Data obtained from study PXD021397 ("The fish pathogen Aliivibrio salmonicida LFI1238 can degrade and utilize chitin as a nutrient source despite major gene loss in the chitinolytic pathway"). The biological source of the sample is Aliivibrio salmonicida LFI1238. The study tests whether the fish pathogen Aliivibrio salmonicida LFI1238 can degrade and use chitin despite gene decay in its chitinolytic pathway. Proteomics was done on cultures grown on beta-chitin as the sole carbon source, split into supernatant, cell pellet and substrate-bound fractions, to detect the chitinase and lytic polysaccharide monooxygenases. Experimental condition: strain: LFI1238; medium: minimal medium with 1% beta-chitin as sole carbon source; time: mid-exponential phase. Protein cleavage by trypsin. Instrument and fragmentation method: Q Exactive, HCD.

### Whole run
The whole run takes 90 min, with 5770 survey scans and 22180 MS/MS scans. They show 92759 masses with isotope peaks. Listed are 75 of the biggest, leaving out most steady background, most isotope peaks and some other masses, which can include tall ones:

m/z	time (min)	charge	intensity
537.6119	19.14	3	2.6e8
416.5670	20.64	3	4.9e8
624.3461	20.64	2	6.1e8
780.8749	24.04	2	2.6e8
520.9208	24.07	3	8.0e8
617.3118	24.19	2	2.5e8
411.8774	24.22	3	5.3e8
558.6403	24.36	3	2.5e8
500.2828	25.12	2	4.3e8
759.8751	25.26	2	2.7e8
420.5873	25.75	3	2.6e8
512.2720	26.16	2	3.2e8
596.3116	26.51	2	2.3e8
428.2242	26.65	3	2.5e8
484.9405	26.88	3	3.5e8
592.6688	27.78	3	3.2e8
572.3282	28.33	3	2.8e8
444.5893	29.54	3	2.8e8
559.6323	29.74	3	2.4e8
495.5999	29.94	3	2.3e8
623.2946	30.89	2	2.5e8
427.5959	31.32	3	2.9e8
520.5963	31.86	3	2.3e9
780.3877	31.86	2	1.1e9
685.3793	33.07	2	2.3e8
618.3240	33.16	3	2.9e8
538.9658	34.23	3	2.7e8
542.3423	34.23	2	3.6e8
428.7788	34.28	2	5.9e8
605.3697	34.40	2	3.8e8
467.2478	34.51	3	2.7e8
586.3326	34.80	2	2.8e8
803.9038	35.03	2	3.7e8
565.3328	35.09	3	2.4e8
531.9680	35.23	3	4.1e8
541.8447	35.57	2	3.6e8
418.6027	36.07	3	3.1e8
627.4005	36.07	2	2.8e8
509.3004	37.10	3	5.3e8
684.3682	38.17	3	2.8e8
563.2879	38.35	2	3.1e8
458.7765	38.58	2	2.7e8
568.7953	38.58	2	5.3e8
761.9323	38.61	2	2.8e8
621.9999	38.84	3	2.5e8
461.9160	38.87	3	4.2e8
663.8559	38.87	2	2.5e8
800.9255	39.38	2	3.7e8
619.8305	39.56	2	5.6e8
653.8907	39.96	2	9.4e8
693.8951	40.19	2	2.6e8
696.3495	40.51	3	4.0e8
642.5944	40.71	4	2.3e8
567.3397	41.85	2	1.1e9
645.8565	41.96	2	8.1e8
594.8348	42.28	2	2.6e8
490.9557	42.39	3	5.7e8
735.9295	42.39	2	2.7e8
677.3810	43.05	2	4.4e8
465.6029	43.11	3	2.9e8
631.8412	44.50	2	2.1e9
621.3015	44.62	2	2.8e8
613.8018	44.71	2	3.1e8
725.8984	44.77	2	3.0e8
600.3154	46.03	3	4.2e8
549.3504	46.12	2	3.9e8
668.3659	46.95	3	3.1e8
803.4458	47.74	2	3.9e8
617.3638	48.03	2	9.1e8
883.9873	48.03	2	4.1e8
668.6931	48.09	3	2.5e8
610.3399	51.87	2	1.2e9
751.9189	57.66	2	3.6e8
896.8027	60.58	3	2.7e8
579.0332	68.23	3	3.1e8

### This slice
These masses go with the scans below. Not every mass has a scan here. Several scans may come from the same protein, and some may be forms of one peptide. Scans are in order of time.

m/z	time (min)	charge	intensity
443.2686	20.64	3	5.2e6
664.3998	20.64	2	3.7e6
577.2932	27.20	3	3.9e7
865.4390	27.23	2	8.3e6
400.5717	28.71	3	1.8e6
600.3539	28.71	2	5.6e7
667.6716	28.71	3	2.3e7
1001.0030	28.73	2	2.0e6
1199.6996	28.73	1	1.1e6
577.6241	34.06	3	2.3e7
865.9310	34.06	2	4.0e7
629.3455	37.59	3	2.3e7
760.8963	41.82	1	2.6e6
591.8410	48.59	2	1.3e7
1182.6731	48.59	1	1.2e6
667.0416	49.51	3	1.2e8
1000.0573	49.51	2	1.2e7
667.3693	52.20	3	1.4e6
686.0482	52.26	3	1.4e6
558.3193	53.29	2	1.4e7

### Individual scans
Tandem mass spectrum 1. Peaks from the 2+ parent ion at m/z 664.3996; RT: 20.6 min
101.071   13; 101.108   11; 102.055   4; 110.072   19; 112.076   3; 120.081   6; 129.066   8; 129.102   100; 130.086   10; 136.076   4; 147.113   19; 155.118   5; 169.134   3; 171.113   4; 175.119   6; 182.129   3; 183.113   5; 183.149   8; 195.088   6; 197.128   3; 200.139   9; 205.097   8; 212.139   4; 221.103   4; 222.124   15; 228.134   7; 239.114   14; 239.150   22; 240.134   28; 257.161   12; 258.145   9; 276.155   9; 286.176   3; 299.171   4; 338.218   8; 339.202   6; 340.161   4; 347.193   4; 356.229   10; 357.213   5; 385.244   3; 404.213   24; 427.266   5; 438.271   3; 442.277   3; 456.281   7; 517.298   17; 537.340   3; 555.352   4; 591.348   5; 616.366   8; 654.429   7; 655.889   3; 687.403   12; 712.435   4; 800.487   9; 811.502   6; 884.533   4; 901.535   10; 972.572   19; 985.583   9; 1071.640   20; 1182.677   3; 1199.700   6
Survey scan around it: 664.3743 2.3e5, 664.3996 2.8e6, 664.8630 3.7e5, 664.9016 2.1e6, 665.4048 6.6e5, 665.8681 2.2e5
Proposed sequence: KQVATLAVIGAEK - near certain, 99%
Ions assigned: y1-H2O = 129.102, b2-NH3 = 240.134, y4 = 404.213, b2-H2O = 239.150, y11 = 1071.640, y10 = 972.572, y1 = 147.113, y5 = 517.298, immonium Q = 101.071, b2 = 257.161, y7 = 687.403, a1 = 101.108, y9 = 901.535, b3 = 356.229, y1-NH3 = 130.086, QV-CO internal = 200.139, y2-H2O = 258.145, y8 = 800.487, y2 = 276.155, y6 = 616.366, b3-H2O = 338.218, GA internal = 129.066, QV internal = 228.134, y12 = 1199.700, b8 = 811.502, b3-NH3 = 339.202, b12++ = 591.348, b4 = 427.266, ATLA internal = 357.213, y3 = 347.193, immonium E = 102.055, QVA internal = 299.171, b7 = 712.435, VA internal = 171.113, ATL internal = 286.176, y12-NH3 = 1182.677, precursor-NH3++ = 655.889, VATL internal = 385.244

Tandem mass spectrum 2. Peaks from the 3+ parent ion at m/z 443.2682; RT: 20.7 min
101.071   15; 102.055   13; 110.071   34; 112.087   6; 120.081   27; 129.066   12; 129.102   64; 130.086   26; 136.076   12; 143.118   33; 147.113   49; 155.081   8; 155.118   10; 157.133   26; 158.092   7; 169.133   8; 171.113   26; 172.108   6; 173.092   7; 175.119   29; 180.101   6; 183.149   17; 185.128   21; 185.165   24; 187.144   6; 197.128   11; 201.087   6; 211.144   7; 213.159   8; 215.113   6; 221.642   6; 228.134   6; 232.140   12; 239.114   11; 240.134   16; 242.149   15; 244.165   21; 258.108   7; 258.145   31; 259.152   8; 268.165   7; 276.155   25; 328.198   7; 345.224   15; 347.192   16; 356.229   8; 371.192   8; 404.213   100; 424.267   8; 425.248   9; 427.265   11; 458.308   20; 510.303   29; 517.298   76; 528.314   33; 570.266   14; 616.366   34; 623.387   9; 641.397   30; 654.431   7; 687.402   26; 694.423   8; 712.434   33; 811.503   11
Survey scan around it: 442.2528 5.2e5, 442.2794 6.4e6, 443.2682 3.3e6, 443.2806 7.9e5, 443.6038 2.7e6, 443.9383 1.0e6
The same neutral mass as scan 1, in a different charge state and at about the same time. Shared peaks include that scan's b8, y1, y2, y3, y4, y5, y6 and y7.
Proposed sequence: KQVATLAVIGAEK - near certain, 99%
Ions assigned: y4 = 404.213, y5 = 517.298, y1-H2O = 129.102, y1 = 147.113, y6 = 616.366, b7 = 712.434, b5 = 528.314, VA-CO internal = 143.118, y2-H2O = 258.145, b6 = 641.397, b5-H2O = 510.303, b2-H2O++ = 120.081, y1-NH3 = 130.086, LA-CO internal = 157.133, VA internal = 171.113, y7 = 687.402, y2 = 276.155, VI-CO internal = 185.165, LA internal = 185.128, b2-NH3 = 240.134, y3 = 347.192, immonium Q = 101.071, IGA internal = 242.149, immonium E = 102.055, GA internal = 129.066, b8 = 811.503, b4 = 427.265, b6-H2O = 623.387, AT-H2O internal = 155.081, b7-H2O = 694.423, y5++ = 259.152, IGAE internal = 371.192, b3 = 356.229, VI internal = 213.159, AT internal = 173.092, GAE internal = 258.108, QV internal = 228.134, AE internal = 201.087

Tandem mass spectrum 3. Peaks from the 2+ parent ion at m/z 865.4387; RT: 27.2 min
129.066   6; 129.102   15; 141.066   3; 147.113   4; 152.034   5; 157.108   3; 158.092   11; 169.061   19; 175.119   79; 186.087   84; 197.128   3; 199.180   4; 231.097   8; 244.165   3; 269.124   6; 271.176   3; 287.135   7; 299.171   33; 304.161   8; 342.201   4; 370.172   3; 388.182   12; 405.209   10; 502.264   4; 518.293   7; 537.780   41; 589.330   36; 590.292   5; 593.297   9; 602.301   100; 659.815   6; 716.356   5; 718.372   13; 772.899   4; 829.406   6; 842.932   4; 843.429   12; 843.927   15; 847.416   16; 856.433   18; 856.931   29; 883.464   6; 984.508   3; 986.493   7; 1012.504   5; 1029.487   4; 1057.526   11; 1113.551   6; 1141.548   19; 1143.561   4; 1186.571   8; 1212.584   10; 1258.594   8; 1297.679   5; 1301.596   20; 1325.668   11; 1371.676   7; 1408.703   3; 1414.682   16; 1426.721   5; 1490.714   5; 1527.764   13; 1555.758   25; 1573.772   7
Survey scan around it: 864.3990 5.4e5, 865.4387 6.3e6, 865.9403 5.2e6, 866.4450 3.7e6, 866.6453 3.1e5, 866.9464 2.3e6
Proposed sequence: GQILDEAREEALTER - near certain, 99%
Ions assigned: y10++ = 602.301, b2 = 186.087, y1 = 175.119, y9++ = 537.780, y5 = 589.330, b3 = 299.171, precursor-NH3++ = 856.931, b14 = 1555.758, y11-NH3 = 1301.596, b10 = 1141.548, b2-NH3 = 169.061, precursor-H2O++ = 856.433, y12-NH3 = 1414.682, y7 = 847.416, y13-NH3 = 1527.764, y6 = 718.372, y3-NH3 = 388.182, b12 = 1325.668, y9-NH3 = 1057.526, a2 = 158.092, y3 = 405.209, b11 = 1212.584, y10-H2O++ = 593.297, y10-NH3 = 1186.571, TE internal = 231.097, y2 = 304.161, y2-NH3 = 287.135, y8-NH3 = 986.493, y4 = 518.293, b8 = 883.464, y7-H2O = 829.406, y11++ = 659.815, a10 = 1113.551, b13 = 1426.721, a12 = 1297.679, b9 = 1012.504, y12++ = 716.356, y13++ = 772.899, ILD internal = 342.201, y8++ = 502.264, a9 = 984.508, b13-H2O = 1408.703, a3 = 271.176, y1-H2O = 157.108

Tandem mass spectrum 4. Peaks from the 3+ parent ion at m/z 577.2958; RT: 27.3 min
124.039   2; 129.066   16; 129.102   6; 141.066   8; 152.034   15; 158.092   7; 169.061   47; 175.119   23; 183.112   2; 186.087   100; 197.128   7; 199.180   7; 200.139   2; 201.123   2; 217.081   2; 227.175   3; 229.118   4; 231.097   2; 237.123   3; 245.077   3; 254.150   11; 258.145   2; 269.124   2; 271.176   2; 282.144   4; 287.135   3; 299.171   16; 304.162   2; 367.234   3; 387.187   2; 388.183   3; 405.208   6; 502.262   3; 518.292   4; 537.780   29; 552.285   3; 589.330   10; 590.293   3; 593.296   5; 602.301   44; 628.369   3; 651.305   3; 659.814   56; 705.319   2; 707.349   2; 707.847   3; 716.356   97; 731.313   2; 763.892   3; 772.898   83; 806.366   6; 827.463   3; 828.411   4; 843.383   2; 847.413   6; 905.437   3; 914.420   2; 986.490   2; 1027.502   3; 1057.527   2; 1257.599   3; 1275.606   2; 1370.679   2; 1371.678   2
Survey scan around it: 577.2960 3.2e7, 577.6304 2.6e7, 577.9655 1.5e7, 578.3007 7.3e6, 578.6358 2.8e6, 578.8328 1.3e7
The same neutral mass as scan 3, at another charge and at about the same time. Recurring here: that scan's y5, y7, y8++, y9++, y10++, y11++, y12++ and y13++.
Proposed sequence: GQILDEAREEALTER - near certain, 99%
Ions assigned: b2 = 186.087, y12++ = 716.356, y13++ = 772.898, y11++ = 659.814, b2-NH3 = 169.061, y10++ = 602.301, y9++ = 537.780, y1 = 175.119, b3 = 299.171, y5 = 589.330, a2 = 158.092, IL-CO internal = 199.180, y7 = 847.413, y3 = 405.208, y10-H2O++ = 593.296, b3-NH3 = 282.144, y4 = 518.292, LD internal = 229.118, y14-NH3++ = 828.411, DE internal = 245.077, y8++ = 502.262, y3-NH3 = 388.183, y11-NH3++ = 651.305, IL internal = 227.175, y12-NH3++ = 707.847, y13-H2O++ = 763.892, y2-NH3 = 287.135, y12-H2O++ = 707.349, LD-CO internal = 201.123, DE-CO internal = 217.081, y2 = 304.162, TE internal = 231.097, y8-NH3 = 986.490, y9-NH3 = 1057.527, a3 = 271.176

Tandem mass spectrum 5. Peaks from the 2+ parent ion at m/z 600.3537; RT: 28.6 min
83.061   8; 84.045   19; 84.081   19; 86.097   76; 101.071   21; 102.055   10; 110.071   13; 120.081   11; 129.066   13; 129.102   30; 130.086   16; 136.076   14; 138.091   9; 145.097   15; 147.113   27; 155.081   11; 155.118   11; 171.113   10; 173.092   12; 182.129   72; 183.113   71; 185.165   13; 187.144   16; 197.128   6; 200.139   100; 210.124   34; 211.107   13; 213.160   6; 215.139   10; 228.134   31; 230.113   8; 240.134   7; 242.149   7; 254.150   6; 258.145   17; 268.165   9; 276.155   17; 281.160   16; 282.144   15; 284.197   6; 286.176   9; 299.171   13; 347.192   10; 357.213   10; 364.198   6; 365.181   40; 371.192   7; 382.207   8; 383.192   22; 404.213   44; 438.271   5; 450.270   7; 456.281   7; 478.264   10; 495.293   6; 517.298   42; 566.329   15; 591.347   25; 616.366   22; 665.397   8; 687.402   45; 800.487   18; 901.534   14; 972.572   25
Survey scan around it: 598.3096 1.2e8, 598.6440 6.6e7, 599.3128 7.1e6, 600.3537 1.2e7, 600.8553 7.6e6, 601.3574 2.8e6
Against scan 2, this peptide measures about 128.09 Da lighter. Shared peaks include scan 2's y1, y2, y3, y4, y5, y6 and y7. Moved by the same mass: that scan's b3 to 228.134 (b2 here), b4 to 299.171 (b3 here).
Proposed sequence: QVATLAVIGAEK - near certain, 99%
Ions assigned: a2 = 200.139, immonium L/I = 86.097, y7 = 687.402, y4 = 404.213, y5 = 517.298, b2-H2O = 210.124, b2 = 228.134, y1-H2O = 129.102, y1 = 147.113, y10 = 972.572, precursor-H2O++ = 591.347, y6 = 616.366, b4-NH3 = 383.192, a1 = 101.071, immonium K-NH3 = 84.081, immonium E-H2O = 84.045, y8 = 800.487, y2 = 276.155, y2-H2O = 258.145, TL-CO internal = 187.144, b3-H2O = 281.160, y1-NH3 = 130.086, AT-CO internal = 145.097, b3-NH3 = 282.144, b6-H2O = 566.329, y9 = 901.534, GA internal = 129.066, VI-CO internal = 185.165, b2-NH3 = 211.107, b3 = 299.171, AT internal = 173.092, AT-H2O internal = 155.081, TL internal = 215.139, ATLA internal = 357.213, y3 = 347.192, immonium E = 102.055, VA internal = 171.113, ATL internal = 286.176, ATL-H2O internal = 268.165, b7-H2O = 665.397, b4-H2O = 382.207, IGA internal = 242.149, IGAE internal = 371.192, VI internal = 213.160, b5-H2O = 495.293, TL-H2O internal = 197.128, LAV internal = 284.197

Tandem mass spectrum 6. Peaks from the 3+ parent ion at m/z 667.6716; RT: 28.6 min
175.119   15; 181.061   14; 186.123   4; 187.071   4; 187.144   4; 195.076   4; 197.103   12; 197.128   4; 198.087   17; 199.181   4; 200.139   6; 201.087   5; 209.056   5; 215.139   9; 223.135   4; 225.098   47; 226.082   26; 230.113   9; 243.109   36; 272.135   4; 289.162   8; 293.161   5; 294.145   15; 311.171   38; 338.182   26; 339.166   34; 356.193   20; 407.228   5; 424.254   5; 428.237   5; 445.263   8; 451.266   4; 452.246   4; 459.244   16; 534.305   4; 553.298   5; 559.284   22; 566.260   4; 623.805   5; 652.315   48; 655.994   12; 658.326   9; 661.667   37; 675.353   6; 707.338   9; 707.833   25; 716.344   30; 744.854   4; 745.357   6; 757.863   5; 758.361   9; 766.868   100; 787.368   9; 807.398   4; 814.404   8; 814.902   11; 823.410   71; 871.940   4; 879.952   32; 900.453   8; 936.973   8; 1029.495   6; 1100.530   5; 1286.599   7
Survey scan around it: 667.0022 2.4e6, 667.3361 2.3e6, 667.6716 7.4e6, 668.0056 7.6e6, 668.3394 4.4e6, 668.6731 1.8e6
Proposed sequence: QNILTQGEAELETERNR - near certain, 99%
Ions assigned: y13++ = 766.868, y14++ = 823.410, y11++ = 652.315, b2-H2O = 225.098, precursor-H2O+++ = 661.667, b2 = 243.109, b3-NH3 = 339.166, y15++ = 879.952, y12++ = 716.344, b2-NH3 = 226.082, y5++ = 338.182, y12-NH3++ = 707.833, y9++ = 559.284, b3 = 356.193, y7++ = 459.244, y1 = 175.119, y14-NH3++ = 814.902, TQ internal = 230.113, y13-NH3++ = 758.361, y12-H2O++ = 707.338, LT internal = 215.139, y5-NH3 = 658.326, y6-NH3 = 787.368, y14-H2O++ = 814.404, y7-NH3 = 900.453, y3 = 445.263, y16++ = 936.973, y2 = 289.162, y11-NH3 = 1286.599, y5 = 675.353, y8-NH3 = 1029.495, EA internal = 201.087, y9-NH3 = 1100.530, y10++ = 623.805, b5-NH3 = 553.298, y3-NH3 = 428.237, y13-H2O++ = 757.863, b4-H2O = 451.266, y3++ = 223.135, b4-NH3 = 452.246, y2-NH3 = 272.135, LT-H2O internal = 197.128, GE internal = 187.071, LT-CO internal = 187.144

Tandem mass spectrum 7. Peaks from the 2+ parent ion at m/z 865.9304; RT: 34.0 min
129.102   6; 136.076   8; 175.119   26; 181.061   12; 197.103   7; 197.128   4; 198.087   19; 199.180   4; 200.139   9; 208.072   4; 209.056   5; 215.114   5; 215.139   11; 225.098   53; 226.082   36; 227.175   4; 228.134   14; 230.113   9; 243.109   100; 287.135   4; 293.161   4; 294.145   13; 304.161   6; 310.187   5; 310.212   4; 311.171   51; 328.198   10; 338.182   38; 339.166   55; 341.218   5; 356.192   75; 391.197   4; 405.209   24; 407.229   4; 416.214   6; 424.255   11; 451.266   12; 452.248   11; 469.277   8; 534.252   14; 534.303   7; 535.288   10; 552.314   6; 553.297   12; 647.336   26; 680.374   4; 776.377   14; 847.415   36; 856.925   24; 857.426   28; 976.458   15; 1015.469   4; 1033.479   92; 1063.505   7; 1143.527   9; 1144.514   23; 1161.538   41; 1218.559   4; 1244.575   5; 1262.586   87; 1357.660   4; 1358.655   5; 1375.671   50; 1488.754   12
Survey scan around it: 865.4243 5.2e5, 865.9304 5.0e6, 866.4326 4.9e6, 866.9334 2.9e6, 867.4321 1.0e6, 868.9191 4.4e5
Compared with scan 6, this peptide measures about 270.15 Da lighter. Recurring here: that scan's b2, b3 and y1. Moved by the same mass: scan 6's y5 to 405.209 (y3 here).
Proposed sequence: QNILTQGEAELETER - near certain, 99%
Ions assigned: b2 = 243.109, y9 = 1033.479, y11 = 1262.586, b3 = 356.192, b3-NH3 = 339.166, b2-H2O = 225.098, y12 = 1375.671, y10 = 1161.538, b3-H2O = 338.182, y7 = 847.415, b2-NH3 = 226.082, precursor-H2O++ isotope = 857.426, y1 = 175.119, y5 = 647.336, y3 = 405.209, precursor-H2O++ = 856.925, y10-NH3 = 1144.514, y8 = 976.458, y6 = 776.377, y4 = 534.252, NI internal = 228.134, b4-H2O = 451.266, y13 = 1488.754, b5-NH3 = 553.297, b4-NH3 = 452.248, LT internal = 215.139, a3 = 328.198, NI-CO internal = 200.139, y10-H2O = 1143.527, TQ internal = 230.113, b4 = 469.277, y2 = 304.161, b5-H2O = 552.314, NIL internal = 341.218, a2 = 215.114, y11-H2O = 1244.575, y12-NH3 = 1358.655, y2-NH3 = 287.135, LT-H2O internal = 197.128, IL internal = 227.175, y12-H2O = 1357.660, IL-CO internal = 199.180, y9-H2O = 1015.469, b6-H2O = 680.374

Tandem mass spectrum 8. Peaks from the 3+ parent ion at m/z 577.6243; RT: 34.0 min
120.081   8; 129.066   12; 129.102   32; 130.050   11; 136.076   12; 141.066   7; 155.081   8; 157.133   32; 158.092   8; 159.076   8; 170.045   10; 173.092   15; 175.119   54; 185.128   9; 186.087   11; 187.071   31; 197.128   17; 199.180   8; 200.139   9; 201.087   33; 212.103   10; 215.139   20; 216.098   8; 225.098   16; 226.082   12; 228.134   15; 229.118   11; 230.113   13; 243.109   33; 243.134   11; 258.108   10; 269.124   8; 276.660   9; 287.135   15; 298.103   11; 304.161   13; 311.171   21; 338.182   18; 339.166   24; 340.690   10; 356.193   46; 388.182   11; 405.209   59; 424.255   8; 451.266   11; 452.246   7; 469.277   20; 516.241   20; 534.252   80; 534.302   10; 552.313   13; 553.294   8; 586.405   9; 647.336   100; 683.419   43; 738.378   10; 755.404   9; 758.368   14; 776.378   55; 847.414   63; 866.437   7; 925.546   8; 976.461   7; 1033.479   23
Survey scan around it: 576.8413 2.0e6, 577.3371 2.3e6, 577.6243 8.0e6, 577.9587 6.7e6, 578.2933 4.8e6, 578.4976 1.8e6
The same neutral mass as scan 7, at another charge and at about the same time. The peaks in common include scan 7's y2, y3, y4, y5, y6, y7, y8 and y9.
Proposed sequence: QNILTQGEAELETER - near certain, 99%
Ions assigned: y5 = 647.336, y4 = 534.252, y7 = 847.414, y3 = 405.209, y6 = 776.378, y1 = 175.119, b3 = 356.193, b2 = 243.109, EA internal = 201.087, GE internal = 187.071, b3-NH3 = 339.166, y9 = 1033.479, LT internal = 215.139, b4 = 469.277, y4-H2O = 516.241, b3-H2O = 338.182, LT-H2O internal = 197.128, b2-H2O = 225.098, NI internal = 228.134, y2-NH3 = 287.135, EA-CO internal = 173.092, y6-H2O = 758.368, y2 = 304.161, b5-H2O = 552.313, TQ internal = 230.113, b2-NH3 = 226.082, b4-H2O = 451.266, EL internal = 243.134, y3-NH3 = 388.182, QG internal = 186.087, TQ-H2O internal = 212.103, b7-NH3 = 738.378, GEA internal = 258.108, NI-CO internal = 200.139, b7 = 755.404, b5-NH3 = 553.294, GE-CO internal = 159.076, y1-NH3 = 158.092, y8 = 976.461, b4-NH3 = 452.246, b8-H2O = 866.437

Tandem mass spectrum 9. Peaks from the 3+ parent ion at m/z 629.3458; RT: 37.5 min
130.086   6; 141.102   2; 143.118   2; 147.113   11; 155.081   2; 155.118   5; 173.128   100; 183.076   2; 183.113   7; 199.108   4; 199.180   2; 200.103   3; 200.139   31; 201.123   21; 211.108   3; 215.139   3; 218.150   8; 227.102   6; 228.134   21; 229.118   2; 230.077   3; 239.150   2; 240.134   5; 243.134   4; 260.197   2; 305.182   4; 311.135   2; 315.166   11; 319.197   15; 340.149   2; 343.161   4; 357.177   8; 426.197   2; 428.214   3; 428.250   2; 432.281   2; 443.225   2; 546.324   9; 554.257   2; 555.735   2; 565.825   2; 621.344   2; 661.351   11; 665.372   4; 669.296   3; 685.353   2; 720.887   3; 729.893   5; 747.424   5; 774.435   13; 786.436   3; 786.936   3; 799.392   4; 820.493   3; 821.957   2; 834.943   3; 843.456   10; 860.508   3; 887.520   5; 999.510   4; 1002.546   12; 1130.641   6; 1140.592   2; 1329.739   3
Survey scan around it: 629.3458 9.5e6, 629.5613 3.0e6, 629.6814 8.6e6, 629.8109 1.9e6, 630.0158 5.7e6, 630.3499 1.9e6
Proposed sequence: SINLEAQKDILDNITAK - near certain, 99%
Ions assigned: a2 = 173.128, y2-H2O = 200.139, b2 = 201.123, IN internal = 228.134, y3 = 319.197, y7 = 774.435, y9 = 1002.546, b3 = 315.166, y6 = 661.351, y1 = 147.113, y15++ = 843.456, y5 = 546.324, y2 = 218.150, NLE internal = 357.177, b2-H2O = 183.113, y10 = 1130.641, y1-NH3 = 130.086, y13++ = 729.893, y8 = 887.520, y12++ = 665.372, b9 = 999.510, LE internal = 243.134, LDN internal = 343.161, y12 = 1329.739, b15++ = 834.943, AQ internal = 200.103, y13-H2O++ = 720.887, IT internal = 215.139, NLEA internal = 428.214, y14++ isotope = 786.936, y14++ = 786.436, DN internal = 230.077, b4 = 428.250, AQKD internal = 443.225, y4 = 432.281, DI internal = 229.118, y10++ = 565.825, y11-NH3++ = 621.344

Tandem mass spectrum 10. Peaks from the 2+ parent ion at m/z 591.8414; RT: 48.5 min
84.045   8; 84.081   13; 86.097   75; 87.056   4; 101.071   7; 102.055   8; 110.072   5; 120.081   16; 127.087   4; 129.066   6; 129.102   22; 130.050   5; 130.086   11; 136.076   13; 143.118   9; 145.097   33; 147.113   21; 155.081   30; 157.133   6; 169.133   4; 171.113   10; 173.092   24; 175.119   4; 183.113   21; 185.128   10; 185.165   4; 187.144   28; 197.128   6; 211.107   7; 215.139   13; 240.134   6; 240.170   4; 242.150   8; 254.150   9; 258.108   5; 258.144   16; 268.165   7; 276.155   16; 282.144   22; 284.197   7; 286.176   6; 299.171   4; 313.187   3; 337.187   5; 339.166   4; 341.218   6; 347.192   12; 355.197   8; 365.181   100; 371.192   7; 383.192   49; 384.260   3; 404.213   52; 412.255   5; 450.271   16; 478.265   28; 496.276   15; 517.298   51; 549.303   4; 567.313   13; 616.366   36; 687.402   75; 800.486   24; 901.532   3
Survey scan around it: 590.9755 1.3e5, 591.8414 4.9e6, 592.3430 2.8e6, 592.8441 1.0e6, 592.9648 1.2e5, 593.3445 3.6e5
Against scan 5, the neutral mass is about 17.02 Da lighter. Recurring here: that scan's y2, y3, y4, y5, y6, y7, y8 and y9. Moved by the same mass: that scan's b2 to 211.107, b3 to 282.144.
Proposed sequence: [Gln->pyro-Glu]-QVATLAVIGAEK - near certain, 99%
Ions assigned: b4-H2O = 365.181, immonium L/I = 86.097, y7 = 687.402, y4 = 404.213, y5 = 517.298, b4 = 383.192, y6 = 616.366, AT-CO internal = 145.097, AT-H2O internal = 155.081, TL-CO internal = 187.144, b5-H2O = 478.265, y8 = 800.486, AT internal = 173.092, b3 = 282.144, y1-H2O = 129.102, y1 = 147.113, a2 = 183.113, y2-H2O = 258.144, y2 = 276.155, b5 = 496.276, immonium K-NH3 = 84.081, b6 = 567.313, TL internal = 215.139, y3 = 347.192, y1-NH3 = 130.086, VA internal = 171.113, LA internal = 185.128, VA-CO internal = 143.118, a3 = 254.150, a1 = 84.045, a4 = 355.197, IGA internal = 242.150, immonium E = 102.055, b2 = 211.107, immonium Q = 101.071, IGAE internal = 371.192, ATL-H2O internal = 268.165, LAV internal = 284.197, ATL internal = 286.176, GA internal = 129.066, TL-H2O internal = 197.128, AVIG internal = 341.218, LA-CO internal = 157.133, GAE internal = 258.108, b6-H2O = 549.303, y9 = 901.532

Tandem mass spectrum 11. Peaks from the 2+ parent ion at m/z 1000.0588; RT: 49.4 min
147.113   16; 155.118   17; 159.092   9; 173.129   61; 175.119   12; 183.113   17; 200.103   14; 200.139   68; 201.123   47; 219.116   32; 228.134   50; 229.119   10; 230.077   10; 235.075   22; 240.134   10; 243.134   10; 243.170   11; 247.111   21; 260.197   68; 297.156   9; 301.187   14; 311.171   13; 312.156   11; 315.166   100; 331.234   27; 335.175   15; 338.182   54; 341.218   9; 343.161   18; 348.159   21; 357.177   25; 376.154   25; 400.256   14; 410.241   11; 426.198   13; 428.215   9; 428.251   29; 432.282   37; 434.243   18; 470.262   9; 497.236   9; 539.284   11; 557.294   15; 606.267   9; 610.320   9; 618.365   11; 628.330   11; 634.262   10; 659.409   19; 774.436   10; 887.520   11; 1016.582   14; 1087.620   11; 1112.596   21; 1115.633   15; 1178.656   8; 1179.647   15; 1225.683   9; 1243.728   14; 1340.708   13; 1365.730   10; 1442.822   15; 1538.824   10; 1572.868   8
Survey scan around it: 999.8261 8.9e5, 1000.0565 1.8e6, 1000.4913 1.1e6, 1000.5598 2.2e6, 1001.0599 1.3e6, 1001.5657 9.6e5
Against scan 9, the neutral mass is about 113.09 Da heavier. Recurring here: that scan's b2, b3 and b4. Shifted by that mass: that scan's b9 to 1112.596 (b10 here), y1 to 260.197 (y2 here), y2 to 331.234 (y3 here), y3 to 432.282 (y4 here), y5 to 659.409 (y6 here).
Proposed sequence: SINLEAQKDILDNITAKL - near certain, 99%
Ions assigned: b3 = 315.166, y2 = 260.197, AK internal = 200.139, a2 = 173.129, IN internal = 228.134, b2 = 201.123, y4 = 432.282, b4 = 428.251, y3 = 331.234, NLE internal = 357.177, b10 = 1112.596, y6 = 659.409, LDN internal = 343.161, b2-H2O = 183.113, b5 = 557.294, y13 = 1442.822, y10 = 1115.633, y11 = 1243.728, TAK internal = 301.187, a4 = 400.256, AQ internal = 200.103, b12 = 1340.708, y8 = 887.520, y2-NH3 = 243.170, b4-H2O = 410.241, b6 = 628.330, b5-H2O = 539.284, DN internal = 230.077, y7 = 774.436, DI internal = 229.119, LE internal = 243.134, b6-H2O = 610.320, b11 = 1225.683, INLE internal = 470.262, b3-H2O = 297.156, NLEA internal = 428.215, INL internal = 341.218

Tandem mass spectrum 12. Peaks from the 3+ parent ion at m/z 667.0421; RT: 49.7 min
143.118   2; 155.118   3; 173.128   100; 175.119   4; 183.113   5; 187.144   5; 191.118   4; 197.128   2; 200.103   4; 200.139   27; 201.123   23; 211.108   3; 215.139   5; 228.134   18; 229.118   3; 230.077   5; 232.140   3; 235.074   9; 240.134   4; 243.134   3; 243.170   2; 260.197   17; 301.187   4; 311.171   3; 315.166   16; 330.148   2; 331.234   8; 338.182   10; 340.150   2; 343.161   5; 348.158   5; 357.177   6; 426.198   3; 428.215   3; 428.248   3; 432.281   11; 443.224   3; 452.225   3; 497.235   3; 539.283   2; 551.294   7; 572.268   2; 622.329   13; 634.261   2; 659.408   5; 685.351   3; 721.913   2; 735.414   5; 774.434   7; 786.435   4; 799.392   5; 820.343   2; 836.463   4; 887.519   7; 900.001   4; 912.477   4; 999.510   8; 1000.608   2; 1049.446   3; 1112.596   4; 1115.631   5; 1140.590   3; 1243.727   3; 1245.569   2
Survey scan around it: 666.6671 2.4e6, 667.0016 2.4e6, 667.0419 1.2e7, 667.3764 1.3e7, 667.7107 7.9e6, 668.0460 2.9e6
The same neutral mass as scan 11, in a different charge state and at about the same time. Shared peaks include scan 11's y2, y3, y4, y6, y7, y8, y10 and y11.
Proposed sequence: SINLEAQKDILDNITAKL - near certain, 99%
Ions assigned: a2 = 173.128, AK internal = 200.139, b2 = 201.123, IN internal = 228.134, y2 = 260.197, b3 = 315.166, y4 = 432.281, b9 = 999.510, y3 = 331.234, y7 = 774.434, y8 = 887.519, NLE internal = 357.177, LDN internal = 343.161, IT-CO internal = 187.144, y10 = 1115.631, y6 = 659.408, DN internal = 230.077, b2-H2O = 183.113, IT internal = 215.139, TAK internal = 301.187, y16++ = 900.001, b10 = 1112.596, y14++ = 786.435, AQ internal = 200.103, DI internal = 229.118, NLEA internal = 428.215, b4 = 428.248, y11 = 1243.727, LE internal = 243.134, AQKD internal = 443.224, b5-H2O = 539.283, y2-NH3 = 243.170, y9 = 1000.608, y13++ = 721.913, IT-H2O internal = 197.128
Further peaks fit a co-eluting peptide: AFYDHWATGLTLAVNYR, 3+, precursor 666.67. Ions: y1 = 175.119, y2 = 338.182, y3 = 452.225, y4 = 551.294, y5 = 622.329, b5 = 634.261, y6 = 735.414, b6 = 820.343, y7 = 836.463, b9 = 1049.446

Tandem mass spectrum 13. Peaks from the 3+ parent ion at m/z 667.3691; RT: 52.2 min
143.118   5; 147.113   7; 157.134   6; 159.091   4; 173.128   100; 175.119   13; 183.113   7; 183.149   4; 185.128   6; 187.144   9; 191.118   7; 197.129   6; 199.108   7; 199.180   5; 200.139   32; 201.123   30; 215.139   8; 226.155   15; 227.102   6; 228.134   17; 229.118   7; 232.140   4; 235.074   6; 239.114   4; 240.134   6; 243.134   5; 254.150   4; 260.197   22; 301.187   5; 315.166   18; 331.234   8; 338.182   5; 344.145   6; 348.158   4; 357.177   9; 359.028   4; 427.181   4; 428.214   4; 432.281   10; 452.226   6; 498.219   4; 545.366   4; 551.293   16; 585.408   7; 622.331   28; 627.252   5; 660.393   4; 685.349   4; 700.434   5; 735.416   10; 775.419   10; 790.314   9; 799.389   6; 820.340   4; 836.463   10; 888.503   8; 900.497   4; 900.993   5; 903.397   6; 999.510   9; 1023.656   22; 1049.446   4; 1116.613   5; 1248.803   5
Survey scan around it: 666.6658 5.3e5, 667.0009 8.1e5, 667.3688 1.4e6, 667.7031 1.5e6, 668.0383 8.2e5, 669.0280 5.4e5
Compared with scan 12, the neutral mass is about 0.98 Da heavier. Recurring here: scan 12's b2, b3, b9, y2, y3 and y4. Shifted by that mass, divided by the ion's charge: that scan's y6 to 660.393, y7 to 775.419, y8 to 888.503, y10 to 1116.613, y16++ to 900.497.
Proposed sequence: SINLEAQKDILDN[Deamidated]ITAKL - near certain, 99%
Ions assigned: a2 = 173.128, b2 = 201.123, y2 = 260.197, b3 = 315.166, y7 = 775.419, y4 = 432.281, b9 = 999.510, NLE internal = 357.177, y8 = 888.503, y3 = 331.234, b2-H2O = 183.113, LDN[Deamidated] internal = 344.145, y10 = 1116.613, TAK internal = 301.187, y16++ isotope = 900.993, y6 = 660.393, y5 = 545.366, NLEA internal = 428.214, y16++ = 900.497

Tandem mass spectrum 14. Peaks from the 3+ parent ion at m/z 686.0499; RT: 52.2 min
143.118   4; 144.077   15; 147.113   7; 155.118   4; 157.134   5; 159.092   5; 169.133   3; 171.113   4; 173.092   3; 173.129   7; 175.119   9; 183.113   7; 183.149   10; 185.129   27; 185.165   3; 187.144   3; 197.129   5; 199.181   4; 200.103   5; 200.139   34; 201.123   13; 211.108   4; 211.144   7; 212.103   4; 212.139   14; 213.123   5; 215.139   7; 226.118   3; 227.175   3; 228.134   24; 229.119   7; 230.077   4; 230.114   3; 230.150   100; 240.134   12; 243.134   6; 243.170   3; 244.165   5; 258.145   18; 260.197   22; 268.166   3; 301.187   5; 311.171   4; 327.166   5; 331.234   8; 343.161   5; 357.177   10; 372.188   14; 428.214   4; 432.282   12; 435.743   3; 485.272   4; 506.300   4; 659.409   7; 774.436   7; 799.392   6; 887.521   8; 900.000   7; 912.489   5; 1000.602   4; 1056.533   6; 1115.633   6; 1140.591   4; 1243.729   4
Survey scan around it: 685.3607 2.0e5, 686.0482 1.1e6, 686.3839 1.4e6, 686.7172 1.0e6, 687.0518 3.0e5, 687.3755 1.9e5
Against scan 12, this peptide measures about 57.02 Da heavier. Recurring here: scan 12's y4, y6, y7, y8, y9, y10, y11 and y16++. Moved by the same mass: scan 12's b2 to 258.145, b3 to 372.188, b4 to 485.272, b9 to 1056.533.
Proposed sequence: [Carbamidomethyl]-SINLEAQKDILDNITAKL - likely, 70%
Ions assigned: a2 = 230.150, AK internal = 200.139, IN internal = 228.134, y2 = 260.197, b2 = 258.145, b3 = 372.188, DI-CO internal = 201.123, y4 = 432.282, b2-H2O = 240.134, NLE internal = 357.177, y3 = 331.234, y8 = 887.521, y16++ = 900.000, y7 = 774.436, IT internal = 215.139, y6 = 659.409, DI internal = 229.119, b9 = 1056.533, LE internal = 243.134, y10 = 1115.633, LDN internal = 343.161, IT-H2O internal = 197.129, TAK internal = 301.187, AQ internal = 200.103, DN internal = 230.077, y11 = 1243.729, IL-CO internal = 199.181, NLEA internal = 428.214, y9 = 1000.602, b4 = 485.272, IT-CO internal = 187.144, TA internal = 173.092, y2-NH3 = 243.170, IL internal = 227.175

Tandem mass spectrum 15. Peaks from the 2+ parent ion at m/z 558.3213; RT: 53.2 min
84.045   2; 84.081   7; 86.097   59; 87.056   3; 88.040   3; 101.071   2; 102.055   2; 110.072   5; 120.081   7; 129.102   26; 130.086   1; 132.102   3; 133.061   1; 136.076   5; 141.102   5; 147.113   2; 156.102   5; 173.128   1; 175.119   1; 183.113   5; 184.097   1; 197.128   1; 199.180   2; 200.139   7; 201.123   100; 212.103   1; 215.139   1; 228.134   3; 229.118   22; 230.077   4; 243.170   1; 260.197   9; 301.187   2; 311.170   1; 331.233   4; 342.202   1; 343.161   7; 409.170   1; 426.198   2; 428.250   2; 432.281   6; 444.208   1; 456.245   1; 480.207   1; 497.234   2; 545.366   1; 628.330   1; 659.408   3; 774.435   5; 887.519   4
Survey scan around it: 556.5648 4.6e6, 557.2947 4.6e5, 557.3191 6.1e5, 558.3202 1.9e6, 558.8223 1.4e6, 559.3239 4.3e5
Against scan 11, this peptide measures about 883.48 Da lighter. The peaks in common include scan 11's y2, y3, y4, y6, y7 and y8. Moved by the same mass: that scan's b10 to 229.118 (b2 here), b11 to 342.202 (b3 here).
Proposed sequence: DILDNITAKL - near certain, 99%
Ions assigned: a2 = 201.123, immonium L/I = 86.097, b2 = 229.118, y2 = 260.197, immonium K-NH3 = 84.081, LDN internal = 343.161, AK internal = 200.139, y4 = 432.281, y7 = 774.435, y8 = 887.519, DN internal = 230.077, y3 = 331.233, a1 = 88.040, y6 = 659.408, NI internal = 228.134, immonium N = 87.056, y1 = 132.102, TAK internal = 301.187, DNIT internal = 444.208, ILDN internal = 456.245, IT internal = 215.139, b3 = 342.202, y5 = 545.366, y2-NH3 = 243.170, IT-H2O internal = 197.128

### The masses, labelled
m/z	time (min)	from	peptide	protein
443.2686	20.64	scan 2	KQVATLAVIGAEK	atpF
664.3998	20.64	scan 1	KQVATLAVIGAEK	atpF
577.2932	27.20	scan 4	GQILDEAREEALTER	atpF
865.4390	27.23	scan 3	GQILDEAREEALTER	atpF
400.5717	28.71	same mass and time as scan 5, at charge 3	QVATLAVIGAEK	atpF
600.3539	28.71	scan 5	QVATLAVIGAEK	atpF
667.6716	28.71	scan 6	QNILTQGEAELETERNR	atpF
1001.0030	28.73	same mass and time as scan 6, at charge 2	QNILTQGEAELETERNR	atpF
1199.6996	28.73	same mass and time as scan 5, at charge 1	QVATLAVIGAEK	atpF
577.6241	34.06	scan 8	QNILTQGEAELETER	atpF
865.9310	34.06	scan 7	QNILTQGEAELETER	atpF
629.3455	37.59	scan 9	SINLEAQKDILDNITAK	atpF
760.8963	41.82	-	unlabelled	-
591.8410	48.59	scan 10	[Gln->pyro-Glu]-QVATLAVIGAEK	atpF
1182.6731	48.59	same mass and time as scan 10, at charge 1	[Gln->pyro-Glu]-QVATLAVIGAEK	atpF
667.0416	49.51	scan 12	SINLEAQKDILDNITAKL	atpF
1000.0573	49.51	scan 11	SINLEAQKDILDNITAKL	atpF
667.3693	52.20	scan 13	SINLEAQKDILDN[Deamidated]ITAKL	atpF
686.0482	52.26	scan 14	[Carbamidomethyl]-SINLEAQKDILDNITAKL (uncertain)	atpF, if the peptide is right
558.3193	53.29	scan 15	DILDNITAKL	atpF

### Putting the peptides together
- Scans 1, 2, 3, 4, 5, 6, 7, 8, 9, 10, 11, 12, 13 and 15: 8 peptides of ATP synthase subunit b (atpF, B6EHU1). These scans cover residues 84-115, 122-134 and 139-156 of its 156 residues. Scan 14 may belong here too.